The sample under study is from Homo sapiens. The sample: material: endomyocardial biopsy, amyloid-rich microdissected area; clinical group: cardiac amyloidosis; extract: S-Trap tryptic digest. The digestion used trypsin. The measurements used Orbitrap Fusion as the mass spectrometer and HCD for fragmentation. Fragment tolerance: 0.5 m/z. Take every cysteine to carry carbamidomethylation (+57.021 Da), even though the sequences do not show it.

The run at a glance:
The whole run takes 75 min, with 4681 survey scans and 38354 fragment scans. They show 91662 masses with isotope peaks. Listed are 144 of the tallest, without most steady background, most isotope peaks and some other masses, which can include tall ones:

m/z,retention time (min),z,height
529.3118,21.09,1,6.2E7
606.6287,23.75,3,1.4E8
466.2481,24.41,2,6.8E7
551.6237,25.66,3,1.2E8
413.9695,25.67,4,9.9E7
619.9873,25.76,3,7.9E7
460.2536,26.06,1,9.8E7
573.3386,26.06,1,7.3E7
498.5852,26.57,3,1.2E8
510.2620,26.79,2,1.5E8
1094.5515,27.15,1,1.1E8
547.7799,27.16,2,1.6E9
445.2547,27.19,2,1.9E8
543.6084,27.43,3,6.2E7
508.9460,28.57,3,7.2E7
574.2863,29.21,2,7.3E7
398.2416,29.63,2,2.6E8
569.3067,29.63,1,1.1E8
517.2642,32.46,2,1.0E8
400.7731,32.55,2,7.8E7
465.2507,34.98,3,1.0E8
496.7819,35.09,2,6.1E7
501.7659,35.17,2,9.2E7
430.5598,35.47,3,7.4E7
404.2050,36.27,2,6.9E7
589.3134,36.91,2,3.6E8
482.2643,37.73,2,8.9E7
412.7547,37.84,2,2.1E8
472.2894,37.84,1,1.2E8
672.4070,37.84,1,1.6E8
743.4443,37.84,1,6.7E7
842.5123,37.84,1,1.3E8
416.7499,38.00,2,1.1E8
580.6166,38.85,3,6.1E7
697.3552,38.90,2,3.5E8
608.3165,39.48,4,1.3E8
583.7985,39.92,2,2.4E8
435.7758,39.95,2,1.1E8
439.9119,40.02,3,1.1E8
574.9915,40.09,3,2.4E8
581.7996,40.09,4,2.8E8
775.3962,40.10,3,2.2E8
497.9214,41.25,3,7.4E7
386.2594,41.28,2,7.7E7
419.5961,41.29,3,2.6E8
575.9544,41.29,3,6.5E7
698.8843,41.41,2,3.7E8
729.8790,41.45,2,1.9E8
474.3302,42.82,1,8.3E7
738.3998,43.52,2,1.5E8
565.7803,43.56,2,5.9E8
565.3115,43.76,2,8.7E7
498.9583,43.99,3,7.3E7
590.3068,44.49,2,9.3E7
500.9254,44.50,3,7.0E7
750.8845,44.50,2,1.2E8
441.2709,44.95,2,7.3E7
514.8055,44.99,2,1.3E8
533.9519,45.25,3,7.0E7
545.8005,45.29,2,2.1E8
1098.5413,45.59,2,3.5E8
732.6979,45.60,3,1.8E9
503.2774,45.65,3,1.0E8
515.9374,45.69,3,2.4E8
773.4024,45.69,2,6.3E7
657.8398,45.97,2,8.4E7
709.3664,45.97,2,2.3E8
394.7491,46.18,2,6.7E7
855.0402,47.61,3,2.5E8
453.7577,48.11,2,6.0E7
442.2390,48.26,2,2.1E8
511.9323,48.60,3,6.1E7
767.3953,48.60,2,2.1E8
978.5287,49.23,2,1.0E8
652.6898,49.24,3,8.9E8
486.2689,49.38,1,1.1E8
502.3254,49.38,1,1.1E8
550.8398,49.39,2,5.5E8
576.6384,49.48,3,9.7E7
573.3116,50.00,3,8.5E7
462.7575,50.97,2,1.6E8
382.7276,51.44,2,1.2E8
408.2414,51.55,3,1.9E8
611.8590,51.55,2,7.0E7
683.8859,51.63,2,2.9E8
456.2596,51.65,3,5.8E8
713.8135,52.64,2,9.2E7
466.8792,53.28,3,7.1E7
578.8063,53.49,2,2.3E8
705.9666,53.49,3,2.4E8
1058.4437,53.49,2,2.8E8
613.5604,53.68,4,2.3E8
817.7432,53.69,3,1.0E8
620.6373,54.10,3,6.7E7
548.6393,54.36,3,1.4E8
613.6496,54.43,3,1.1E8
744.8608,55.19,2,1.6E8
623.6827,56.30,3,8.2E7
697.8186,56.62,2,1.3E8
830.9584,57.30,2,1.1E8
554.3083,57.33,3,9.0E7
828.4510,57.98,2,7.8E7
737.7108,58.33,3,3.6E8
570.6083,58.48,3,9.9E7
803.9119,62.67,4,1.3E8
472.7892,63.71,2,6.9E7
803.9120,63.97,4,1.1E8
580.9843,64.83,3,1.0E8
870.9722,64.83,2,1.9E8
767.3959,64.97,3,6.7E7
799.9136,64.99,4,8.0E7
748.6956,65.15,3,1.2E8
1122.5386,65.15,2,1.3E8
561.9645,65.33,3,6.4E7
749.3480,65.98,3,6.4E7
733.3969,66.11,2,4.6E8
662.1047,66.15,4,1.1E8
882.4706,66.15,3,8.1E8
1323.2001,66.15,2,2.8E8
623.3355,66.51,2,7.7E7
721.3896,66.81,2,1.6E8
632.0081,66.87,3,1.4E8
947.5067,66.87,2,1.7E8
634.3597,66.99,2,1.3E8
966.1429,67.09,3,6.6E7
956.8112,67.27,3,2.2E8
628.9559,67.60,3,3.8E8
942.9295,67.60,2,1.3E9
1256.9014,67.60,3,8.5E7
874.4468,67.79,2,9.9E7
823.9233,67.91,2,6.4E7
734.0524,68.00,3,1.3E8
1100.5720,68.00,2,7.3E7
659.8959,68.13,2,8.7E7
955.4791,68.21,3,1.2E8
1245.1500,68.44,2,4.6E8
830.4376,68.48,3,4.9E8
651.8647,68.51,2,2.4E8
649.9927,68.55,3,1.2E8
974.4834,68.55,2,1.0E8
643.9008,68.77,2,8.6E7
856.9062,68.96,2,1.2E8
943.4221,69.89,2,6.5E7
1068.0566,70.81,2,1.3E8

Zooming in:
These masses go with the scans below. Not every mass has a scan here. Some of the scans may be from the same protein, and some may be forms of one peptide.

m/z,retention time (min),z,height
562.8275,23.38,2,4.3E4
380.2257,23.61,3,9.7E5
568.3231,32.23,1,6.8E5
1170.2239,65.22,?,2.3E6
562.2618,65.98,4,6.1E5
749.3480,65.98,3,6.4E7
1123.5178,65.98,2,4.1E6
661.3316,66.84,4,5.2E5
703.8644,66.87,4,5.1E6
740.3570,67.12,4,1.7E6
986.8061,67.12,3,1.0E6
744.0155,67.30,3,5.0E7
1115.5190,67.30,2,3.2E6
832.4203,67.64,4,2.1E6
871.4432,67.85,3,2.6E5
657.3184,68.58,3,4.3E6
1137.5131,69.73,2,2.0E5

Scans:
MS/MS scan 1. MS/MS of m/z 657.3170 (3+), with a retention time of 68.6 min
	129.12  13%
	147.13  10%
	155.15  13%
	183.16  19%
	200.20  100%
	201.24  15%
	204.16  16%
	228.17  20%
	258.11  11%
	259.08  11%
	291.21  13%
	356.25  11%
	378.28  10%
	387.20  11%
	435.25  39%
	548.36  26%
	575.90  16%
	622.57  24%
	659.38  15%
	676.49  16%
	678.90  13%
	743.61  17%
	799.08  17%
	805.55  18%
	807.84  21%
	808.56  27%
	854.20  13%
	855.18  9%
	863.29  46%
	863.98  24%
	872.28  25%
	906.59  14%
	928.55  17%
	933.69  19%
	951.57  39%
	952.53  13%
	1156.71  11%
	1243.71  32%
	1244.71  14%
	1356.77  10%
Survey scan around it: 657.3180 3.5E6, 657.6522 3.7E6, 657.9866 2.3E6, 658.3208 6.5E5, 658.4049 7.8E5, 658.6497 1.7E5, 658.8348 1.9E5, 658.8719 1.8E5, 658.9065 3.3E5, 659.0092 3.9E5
Leading candidate: NLQEEISDLTEQLGSSGK with a sodium ion in place of a proton (+21.982 Da) (unlocalised)
Confidence: highly likely, 90%
Lower-ranked matches: none found
Source protein: Myosin-7 (MYH7, P12883)
Fragment assignments:
ion	m/z
y(1)-H2O	129.12
y(1)	147.13
a(2)	200.20
y(2)	204.16
b(2)	228.17
y(3)	291.21
b(3)	356.25
y(4)	378.28
y(5)	435.25
y(6)	548.36
y(12)++	622.57
y(7)-NH3	659.38
y(7)	676.49
y(13)++	678.90
y(14)++	743.61
y(15)-H2O++	799.08
y(8)	805.55
y(15)++	807.84
y(16)-H2O++	863.29
y(16)++	872.28
y(9)	906.59
y(17)++	928.55
b(8)	951.57
b(8) M+1	952.53
y(11)	1156.71
y(12)	1243.71
y(12) M+1	1244.71
y(13)	1356.77

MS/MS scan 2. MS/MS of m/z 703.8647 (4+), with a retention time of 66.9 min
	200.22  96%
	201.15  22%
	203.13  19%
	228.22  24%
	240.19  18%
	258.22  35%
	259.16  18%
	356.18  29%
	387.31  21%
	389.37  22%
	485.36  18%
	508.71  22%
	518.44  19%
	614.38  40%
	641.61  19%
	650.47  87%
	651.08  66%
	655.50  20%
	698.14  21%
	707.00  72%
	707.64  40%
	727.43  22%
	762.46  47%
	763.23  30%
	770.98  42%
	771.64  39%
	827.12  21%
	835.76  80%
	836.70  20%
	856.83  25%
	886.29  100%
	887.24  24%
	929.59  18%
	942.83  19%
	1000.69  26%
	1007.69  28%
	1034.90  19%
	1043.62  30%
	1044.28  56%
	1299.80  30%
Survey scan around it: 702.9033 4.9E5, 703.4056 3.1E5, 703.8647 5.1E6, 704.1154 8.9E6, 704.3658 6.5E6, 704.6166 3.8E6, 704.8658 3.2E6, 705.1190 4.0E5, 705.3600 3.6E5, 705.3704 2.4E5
Compared with scan 1, the neutral mass is about 842.50 Da heavier. Shared peaks include scan 1's b(2) and b(3). Moved by the same mass, divided by the ion's charge: that scan's y(12)++ to 1043.62 (y(19)++ here).
Leading candidate: NLQEEISDLTEQLGSSGK(+14.02)TIHELEK
Confidence: more likely than not, 70%
Lower-ranked matches: NLQEEISDLTEQLGSSGKTIHE(+14.02)LEK, less likely, 5%
The site of the modification is ambiguous.
Source protein: Myosin-7 (MYH7, P12883), if the peptide is right
Fragment assignments under the best match:
ion	m/z
a(2)	200.22
b(2)	228.22
y(2)-H2O	258.22
b(3)	356.18
y(3)	389.37
b(4)	485.36
y(4)	518.44
b(5)	614.38
y(12)-H2O++	641.61
y(12)++	650.47
y(5)	655.50
y(13)-H2O++	698.14
y(13)++	707.00
b(6)	727.43
y(14)++	770.98
y(15)++	835.76
y(16)++	886.29
b(8)	929.59
y(17)++	942.83
y(19)++	1043.62
y(12)	1299.80

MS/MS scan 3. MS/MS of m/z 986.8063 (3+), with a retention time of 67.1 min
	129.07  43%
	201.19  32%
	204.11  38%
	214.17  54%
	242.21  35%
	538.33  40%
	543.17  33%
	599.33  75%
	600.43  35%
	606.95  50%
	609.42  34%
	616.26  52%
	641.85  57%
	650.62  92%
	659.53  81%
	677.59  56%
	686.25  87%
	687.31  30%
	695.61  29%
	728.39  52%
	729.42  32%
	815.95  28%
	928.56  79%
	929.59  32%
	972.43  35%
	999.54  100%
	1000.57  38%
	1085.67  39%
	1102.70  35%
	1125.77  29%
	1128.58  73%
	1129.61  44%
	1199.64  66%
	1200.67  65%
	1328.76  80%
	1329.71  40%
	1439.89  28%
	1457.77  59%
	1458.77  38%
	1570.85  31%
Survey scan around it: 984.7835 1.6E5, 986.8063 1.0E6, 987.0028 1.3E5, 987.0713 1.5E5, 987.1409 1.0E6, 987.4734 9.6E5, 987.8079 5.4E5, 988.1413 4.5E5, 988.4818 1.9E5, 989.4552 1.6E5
Leading candidate: QLEAEK(+14.02)M(+15.99)ELQSALEEAEASLEHEEGK
Confidence: more likely than not, 65%
Lower-ranked matches: QLEAE(+14.02)KM(+15.99)ELQSALEEAEASLEHEEGK, less likely, 10%; QLE(+14.02)AEKM(+15.99)ELQSALEEAEASLEHEEGK, less likely, 10%; QLEAEKM(+15.99)E(+14.02)LQSALEEAEASLEHEEGK, less likely, 5%
The site of the modification is ambiguous.
Source protein: Myosin-7 (MYH7, P12883)
Fragment assignments under the best match:
ion	m/z
y(1)-H2O	129.07
y(2)	204.11
a(2)	214.17
b(2)	242.21
y(5)	599.33
y(5) M+1	600.43
b(11)++	659.53
y(6)	728.39
b(14)++	815.95
y(8)	928.56
y(8) M+1	929.59
y(9)	999.54
y(9) M+1	1000.57
b(9)	1102.70
y(10)	1128.58
y(10) M+1	1129.61
y(11)	1199.64
y(12)	1328.76
y(12) M+1	1329.71
y(13)	1457.77
y(13) M+1	1458.77
y(14)	1570.85

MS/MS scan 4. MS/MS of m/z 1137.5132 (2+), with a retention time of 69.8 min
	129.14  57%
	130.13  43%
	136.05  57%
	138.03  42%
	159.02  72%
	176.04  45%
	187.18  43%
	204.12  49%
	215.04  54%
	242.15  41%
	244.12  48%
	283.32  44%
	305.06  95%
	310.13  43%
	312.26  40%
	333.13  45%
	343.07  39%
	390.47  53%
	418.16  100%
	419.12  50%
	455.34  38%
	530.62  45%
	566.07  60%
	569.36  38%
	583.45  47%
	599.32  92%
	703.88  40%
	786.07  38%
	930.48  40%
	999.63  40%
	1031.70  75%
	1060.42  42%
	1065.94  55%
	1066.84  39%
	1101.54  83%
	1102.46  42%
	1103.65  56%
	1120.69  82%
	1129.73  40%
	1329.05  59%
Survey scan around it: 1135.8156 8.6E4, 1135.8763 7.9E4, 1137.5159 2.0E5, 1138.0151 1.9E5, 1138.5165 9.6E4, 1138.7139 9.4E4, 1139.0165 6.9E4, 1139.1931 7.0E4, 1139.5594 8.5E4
Leading candidate: (+27.99)-M(+15.99)ELQSALEEAEASLEHEEGK
Confidence: about even, 40%
Lower-ranked matches: none found
Source protein: Myosin-7 (MYH7, P12883), if the peptide is right
Fragment assignments:
ion	m/z
y(1)-H2O	129.14
b(1)	176.04
y(2)	204.12
b(2)	305.06
y(3)	333.13
b(3)	418.16
y(5)	599.32
y(14)++	786.07

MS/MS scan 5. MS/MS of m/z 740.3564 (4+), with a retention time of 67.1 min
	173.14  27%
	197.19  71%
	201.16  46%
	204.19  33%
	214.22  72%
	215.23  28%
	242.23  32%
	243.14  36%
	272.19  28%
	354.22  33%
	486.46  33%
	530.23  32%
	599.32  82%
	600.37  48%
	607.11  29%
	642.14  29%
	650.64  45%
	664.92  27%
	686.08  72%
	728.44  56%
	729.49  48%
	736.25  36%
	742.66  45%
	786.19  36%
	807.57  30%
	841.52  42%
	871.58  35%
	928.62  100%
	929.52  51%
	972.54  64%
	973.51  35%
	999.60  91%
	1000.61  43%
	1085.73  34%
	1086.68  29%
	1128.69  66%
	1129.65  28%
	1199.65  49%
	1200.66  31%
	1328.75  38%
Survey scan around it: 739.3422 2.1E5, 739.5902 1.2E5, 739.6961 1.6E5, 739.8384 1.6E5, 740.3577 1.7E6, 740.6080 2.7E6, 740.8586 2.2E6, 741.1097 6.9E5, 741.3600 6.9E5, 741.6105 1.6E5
Leading candidate: QLEAEK(+14.02)M(+15.99)ELQSALEEAEASLEHEEGK
Confidence: less likely, 25%
Lower-ranked matches: none found
Source protein: Myosin-7 (MYH7, P12883), if the peptide is right
Fragment assignments:
ion	m/z
y(2)	204.19
a(2)	214.22
b(2)	242.23
y(5)	599.32
b(10)-H2O++	607.11
y(12)++	664.92
y(6)	728.44
prec-H2O++++	736.25
b(13)-H2O++	742.66
y(14)++	786.19
y(7)	841.52
b(15)-H2O++	871.58
y(8)	928.62
y(8) M+1	929.52
y(9)	999.60
y(9) M+1	1000.61
y(10)	1128.69
y(10) M+1	1129.65
y(11)	1199.65
y(11) M+1	1200.66
y(12)	1328.75

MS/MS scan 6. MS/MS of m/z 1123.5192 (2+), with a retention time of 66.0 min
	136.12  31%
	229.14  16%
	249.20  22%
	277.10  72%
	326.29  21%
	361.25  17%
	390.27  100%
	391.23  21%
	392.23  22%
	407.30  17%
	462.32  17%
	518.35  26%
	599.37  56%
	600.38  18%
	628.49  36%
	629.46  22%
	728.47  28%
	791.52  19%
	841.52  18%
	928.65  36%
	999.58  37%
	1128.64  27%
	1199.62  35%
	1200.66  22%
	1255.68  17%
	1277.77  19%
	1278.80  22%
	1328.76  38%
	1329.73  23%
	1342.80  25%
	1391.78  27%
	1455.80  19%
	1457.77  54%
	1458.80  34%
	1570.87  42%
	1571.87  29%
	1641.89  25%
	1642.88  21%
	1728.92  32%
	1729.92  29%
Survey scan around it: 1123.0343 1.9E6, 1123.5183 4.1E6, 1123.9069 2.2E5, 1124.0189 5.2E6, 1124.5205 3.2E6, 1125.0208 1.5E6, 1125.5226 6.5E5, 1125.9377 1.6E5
Leading candidate: M(+15.99)ELQSALEEAEASLEHEEGK
Confidence: almost certain, 99%
Lower-ranked matches: none found
Source protein: Myosin-7 (MYH7, P12883)
Fragment assignments:
ion	m/z
a(2)	249.20
b(2)	277.10
b(3)	390.27
b(3) M+1	391.23
y(4)	462.32
b(4)	518.35
y(5)	599.37
y(5) M+1	600.38
y(6)	728.47
y(7)	841.52
y(8)	928.65
y(9)	999.58
y(10)	1128.64
y(11)	1199.62
y(11) M+1	1200.66
y(12)	1328.76
y(12) M+1	1329.73
y(13)	1457.77
y(13) M+1	1458.80
y(14)	1570.87
y(14) M+1	1571.87
y(15)	1641.89
y(15) M+1	1642.88
y(16)	1728.92
y(16) M+1	1729.92

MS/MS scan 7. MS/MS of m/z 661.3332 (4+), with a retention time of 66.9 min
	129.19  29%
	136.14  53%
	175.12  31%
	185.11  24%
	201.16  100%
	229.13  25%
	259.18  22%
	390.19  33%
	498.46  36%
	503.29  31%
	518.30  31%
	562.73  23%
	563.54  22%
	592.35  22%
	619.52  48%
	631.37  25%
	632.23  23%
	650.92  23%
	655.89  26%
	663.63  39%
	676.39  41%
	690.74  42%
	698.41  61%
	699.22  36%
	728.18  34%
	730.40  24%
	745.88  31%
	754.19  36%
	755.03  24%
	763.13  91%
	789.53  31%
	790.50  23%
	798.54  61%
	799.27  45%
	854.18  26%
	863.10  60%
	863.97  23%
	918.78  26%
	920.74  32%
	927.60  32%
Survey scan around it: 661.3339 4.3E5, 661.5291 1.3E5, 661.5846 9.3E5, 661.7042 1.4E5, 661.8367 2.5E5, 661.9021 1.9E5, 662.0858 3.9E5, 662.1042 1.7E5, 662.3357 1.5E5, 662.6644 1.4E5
Leading candidate: M(+15.99)ELQSALEEAEASLEHEEGK(+14.02)ILR
Confidence: more likely than not, 65%
Lower-ranked matches: M(+15.99)ELQSALEEAEASLEHE(+14.02)EGKILR, less likely, 10%; M(+15.99)ELQSALEEAEASLEHEE(+14.02)GKILR, less likely, 10%
The site of the modification is ambiguous.
Source protein: Myosin-7 (MYH7, P12883)
Fragment assignments under the best match:
ion	m/z
y(1)	175.12
y(3)++	201.16
b(2)-H2O	259.18
b(3)	390.19
y(8)++	498.46
b(4)	518.30
y(10)++	619.52
b(6)	676.39
y(12)++	698.41
y(13)++	763.13
b(7) or y(21)+++	789.53
y(14)++	798.54
y(15)-H2O++	854.18
y(15)++	863.10
y(16)++	927.60

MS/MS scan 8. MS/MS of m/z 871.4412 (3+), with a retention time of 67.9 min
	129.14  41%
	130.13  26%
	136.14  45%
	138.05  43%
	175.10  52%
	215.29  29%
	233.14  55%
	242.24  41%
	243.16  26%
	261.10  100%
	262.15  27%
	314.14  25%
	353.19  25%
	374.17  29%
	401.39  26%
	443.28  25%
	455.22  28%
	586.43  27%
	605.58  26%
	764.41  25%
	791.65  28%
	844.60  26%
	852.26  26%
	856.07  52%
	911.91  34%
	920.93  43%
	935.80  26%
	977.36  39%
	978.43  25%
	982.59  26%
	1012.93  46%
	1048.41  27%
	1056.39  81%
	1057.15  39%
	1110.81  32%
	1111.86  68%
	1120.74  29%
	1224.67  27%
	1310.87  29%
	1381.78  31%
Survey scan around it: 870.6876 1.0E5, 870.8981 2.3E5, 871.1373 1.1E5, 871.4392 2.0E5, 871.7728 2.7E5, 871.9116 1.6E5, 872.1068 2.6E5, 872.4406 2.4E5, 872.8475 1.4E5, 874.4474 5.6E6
Leading candidate: MELQSALEEAEASLEHEEGKILR
Confidence: almost certain, 99%
Lower-ranked matches: none found
Source protein: Myosin-7 (MYH7, P12883)
Fragment assignments:
ion	m/z
y(1)	175.10
a(2)	233.14
b(2)	261.10
b(3)	374.17
y(3)	401.39
y(5)	586.43
y(14)++	791.65
y(7)	844.60
y(15)++	856.07
y(16)++	920.93
y(17)++	977.36
y(18)++	1012.93
y(19)++	1056.39
y(9)	1110.81
y(11)	1310.87
y(12)	1381.78

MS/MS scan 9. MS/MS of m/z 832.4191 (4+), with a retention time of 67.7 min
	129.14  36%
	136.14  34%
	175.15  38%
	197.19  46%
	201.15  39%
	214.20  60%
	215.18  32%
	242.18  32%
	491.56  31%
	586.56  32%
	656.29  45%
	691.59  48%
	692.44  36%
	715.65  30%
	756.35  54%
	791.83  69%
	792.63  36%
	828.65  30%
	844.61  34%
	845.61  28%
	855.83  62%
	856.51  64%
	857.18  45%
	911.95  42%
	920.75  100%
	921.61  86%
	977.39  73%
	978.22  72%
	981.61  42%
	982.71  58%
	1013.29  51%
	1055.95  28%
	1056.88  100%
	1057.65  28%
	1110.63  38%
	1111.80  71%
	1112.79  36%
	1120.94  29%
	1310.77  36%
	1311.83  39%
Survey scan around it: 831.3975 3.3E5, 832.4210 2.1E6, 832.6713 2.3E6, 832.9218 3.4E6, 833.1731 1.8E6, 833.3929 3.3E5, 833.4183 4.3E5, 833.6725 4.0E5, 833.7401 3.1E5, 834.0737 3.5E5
Against scan 8, the neutral mass is about 714.35 Da heavier. Recurring here: that scan's y(7), y(9), y(11), y(14)++, y(15)++, y(16)++, y(17)++ and y(19)++.
Leading candidate: QLEAEKM(+15.99)ELQSALEEAEASLEHEEGKILR
Confidence: almost certain, 99%
Lower-ranked matches: none found
Source protein: Myosin-7 (MYH7, P12883)
Fragment assignments:
ion	m/z
y(1)	175.15
a(2)	214.20
b(2)	242.18
y(8)++	491.56
y(5)	586.56
y(12)++	691.59
y(6)	715.65
y(14)++	791.83
y(7)	844.61
y(15)++	855.83
y(16)++	920.75
y(17)++	977.39
y(8)	981.61
y(19)++	1055.95
y(9)	1110.63
y(11)	1310.77

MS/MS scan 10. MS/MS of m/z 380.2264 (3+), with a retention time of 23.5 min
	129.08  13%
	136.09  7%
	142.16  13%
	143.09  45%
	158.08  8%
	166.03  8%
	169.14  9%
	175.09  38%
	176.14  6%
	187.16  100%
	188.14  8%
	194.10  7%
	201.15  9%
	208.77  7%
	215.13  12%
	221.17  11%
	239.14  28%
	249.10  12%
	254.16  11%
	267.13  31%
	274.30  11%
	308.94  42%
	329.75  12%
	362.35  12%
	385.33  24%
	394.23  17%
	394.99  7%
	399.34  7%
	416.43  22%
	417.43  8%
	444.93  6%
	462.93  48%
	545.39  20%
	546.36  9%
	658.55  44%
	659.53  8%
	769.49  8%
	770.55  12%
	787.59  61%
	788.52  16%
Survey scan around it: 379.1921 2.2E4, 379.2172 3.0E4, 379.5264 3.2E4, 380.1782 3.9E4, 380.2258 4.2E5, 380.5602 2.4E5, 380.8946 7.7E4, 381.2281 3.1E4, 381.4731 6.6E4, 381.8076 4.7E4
Leading candidate: TIHELEK(+14.02)VR
Confidence: highly likely, 90%
Lower-ranked matches: none found
Source protein: Myosin-7 (MYH7, P12883)
Fragment assignments:
ion	m/z
y(1)	175.09
a(2)	187.16
y(3)++	208.77
b(2)	215.13
y(2)	274.30
y(7)+++	308.94
y(5)++	329.75
b(6)++	362.35
y(6)-H2O++	385.33
y(6)++	394.23
y(3)-NH3	399.34
y(3)	416.43
y(3) M+1	417.43
y(7)++	462.93
y(4)	545.39
y(4) M+1	546.36
y(5)	658.55
y(5) M+1	659.53
y(6)-H2O	769.49
y(6)-NH3	770.55
y(6)	787.59
y(6) M+1	788.52

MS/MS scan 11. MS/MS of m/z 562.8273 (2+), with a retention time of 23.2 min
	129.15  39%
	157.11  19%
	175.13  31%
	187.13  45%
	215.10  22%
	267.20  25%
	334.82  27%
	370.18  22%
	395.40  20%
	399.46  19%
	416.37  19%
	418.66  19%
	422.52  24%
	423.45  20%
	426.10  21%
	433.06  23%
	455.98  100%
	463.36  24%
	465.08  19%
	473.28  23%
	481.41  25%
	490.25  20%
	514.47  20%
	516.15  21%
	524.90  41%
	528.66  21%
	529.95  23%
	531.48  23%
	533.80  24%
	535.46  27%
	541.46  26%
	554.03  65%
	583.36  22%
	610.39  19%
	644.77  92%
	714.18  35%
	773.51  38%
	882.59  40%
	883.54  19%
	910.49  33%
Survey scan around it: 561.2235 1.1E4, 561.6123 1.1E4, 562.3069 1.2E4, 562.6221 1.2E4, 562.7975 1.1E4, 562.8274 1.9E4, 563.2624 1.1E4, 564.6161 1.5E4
Compared with scan 10, the neutral mass is about 14.02 Da lighter. Recurring here: scan 10's b(2) and y(1). Moved by the same mass, divided by the ion's charge: scan 10's y(4) to 531.48, y(5) to 644.77, y(6) to 773.51, y(7)++ to 455.98.
Leading candidate: TIHELEKVR
Confidence: almost certain, 99%
Lower-ranked matches: none found
Source protein: Myosin-7 (MYH7, P12883)
Fragment assignments:
ion	m/z
y(1)-H2O	157.11
y(1)	175.13
a(2)	187.13
b(2)	215.10
y(7)++	455.98
b(4)-H2O	463.36
b(4)	481.41
y(4)	531.48
prec-H2O++	554.03
y(5)	644.77
y(6)	773.51
y(7)	910.49

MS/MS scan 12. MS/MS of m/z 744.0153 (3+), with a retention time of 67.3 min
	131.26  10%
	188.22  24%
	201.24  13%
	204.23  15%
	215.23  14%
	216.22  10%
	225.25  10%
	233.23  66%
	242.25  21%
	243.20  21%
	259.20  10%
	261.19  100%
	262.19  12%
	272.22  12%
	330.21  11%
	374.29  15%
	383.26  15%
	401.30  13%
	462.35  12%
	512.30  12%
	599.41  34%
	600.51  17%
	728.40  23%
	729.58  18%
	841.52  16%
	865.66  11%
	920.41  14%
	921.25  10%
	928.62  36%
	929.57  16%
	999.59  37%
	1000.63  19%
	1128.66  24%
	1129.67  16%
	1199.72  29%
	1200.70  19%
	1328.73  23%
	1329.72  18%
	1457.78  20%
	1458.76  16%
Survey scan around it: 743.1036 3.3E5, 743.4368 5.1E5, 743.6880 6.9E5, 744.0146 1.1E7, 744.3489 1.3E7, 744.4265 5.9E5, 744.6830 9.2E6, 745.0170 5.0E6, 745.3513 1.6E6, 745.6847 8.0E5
Against scan 6, the neutral mass is about 16.00 Da lighter. The peaks in common include that scan's y(6), y(7), y(8), y(9), y(10), y(11), y(12) and y(13). Shifted by that mass: that scan's b(2) to 261.19, b(3) to 374.29.
Leading candidate: MELQSALEEAEASLEHEEGK
Confidence: almost certain, 99%
Lower-ranked matches: none found
Source protein: Myosin-7 (MYH7, P12883)
Fragment assignments:
ion	m/z
b(2)++	131.26
y(2)	204.23
a(2)	233.23
b(2)	261.19
b(3)	374.29
y(4)	462.35
y(5)	599.41
y(6)	728.40
y(7)	841.52
y(8)	928.62
y(8) M+1	929.57
y(9)	999.59
y(9) M+1	1000.63
y(10)	1128.66
y(10) M+1	1129.67
y(11)	1199.72
y(11) M+1	1200.70
y(12)	1328.73
y(12) M+1	1329.72
y(13)	1457.78
y(13) M+1	1458.76

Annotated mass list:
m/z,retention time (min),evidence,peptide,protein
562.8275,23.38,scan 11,TIHELEKVR,MYH7
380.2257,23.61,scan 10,TIHELEK(+14.02)VR,MYH7
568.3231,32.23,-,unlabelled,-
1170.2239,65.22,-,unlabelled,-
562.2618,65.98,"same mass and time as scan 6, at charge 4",M(+15.99)ELQSALEEAEASLEHEEGK,MYH7
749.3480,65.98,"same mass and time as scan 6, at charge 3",M(+15.99)ELQSALEEAEASLEHEEGK,MYH7
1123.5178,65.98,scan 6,M(+15.99)ELQSALEEAEASLEHEEGK,MYH7
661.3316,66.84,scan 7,M(+15.99)ELQSALEEAEASLEHEEGK(+14.02)ILR (site uncertain),MYH7
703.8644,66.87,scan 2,NLQEEISDLTEQLGSSGK(+14.02)TIHELEK (uncertain),"MYH7, if the peptide is right"
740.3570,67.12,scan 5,QLEAEK(+14.02)M(+15.99)ELQSALEEAEASLEHEEGK (only a guess),"MYH7, if the peptide is right"
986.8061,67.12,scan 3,QLEAEK(+14.02)M(+15.99)ELQSALEEAEASLEHEEGK (site uncertain),MYH7
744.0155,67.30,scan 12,MELQSALEEAEASLEHEEGK,MYH7
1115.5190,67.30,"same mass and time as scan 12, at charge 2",MELQSALEEAEASLEHEEGK,MYH7
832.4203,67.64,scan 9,QLEAEKM(+15.99)ELQSALEEAEASLEHEEGKILR,MYH7
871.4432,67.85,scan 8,MELQSALEEAEASLEHEEGKILR,MYH7
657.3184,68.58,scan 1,NLQEEISDLTEQLGSSGK with a sodium ion in place of a proton (+21.982 Da); the site is not settled,MYH7
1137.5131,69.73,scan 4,(+27.99)-M(+15.99)ELQSALEEAEASLEHEEGK (only a guess),"MYH7, if the peptide is right"

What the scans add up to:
- Scans 1, 3, 6, 7, 8, 9, 10, 11 and 12: 6 peptides of Myosin-7 (MYH7, P12883). These scans cover residues 1504-1530 and 1532-1560 of its 1935 residues. Scans 2, 4 and 5 may belong here too.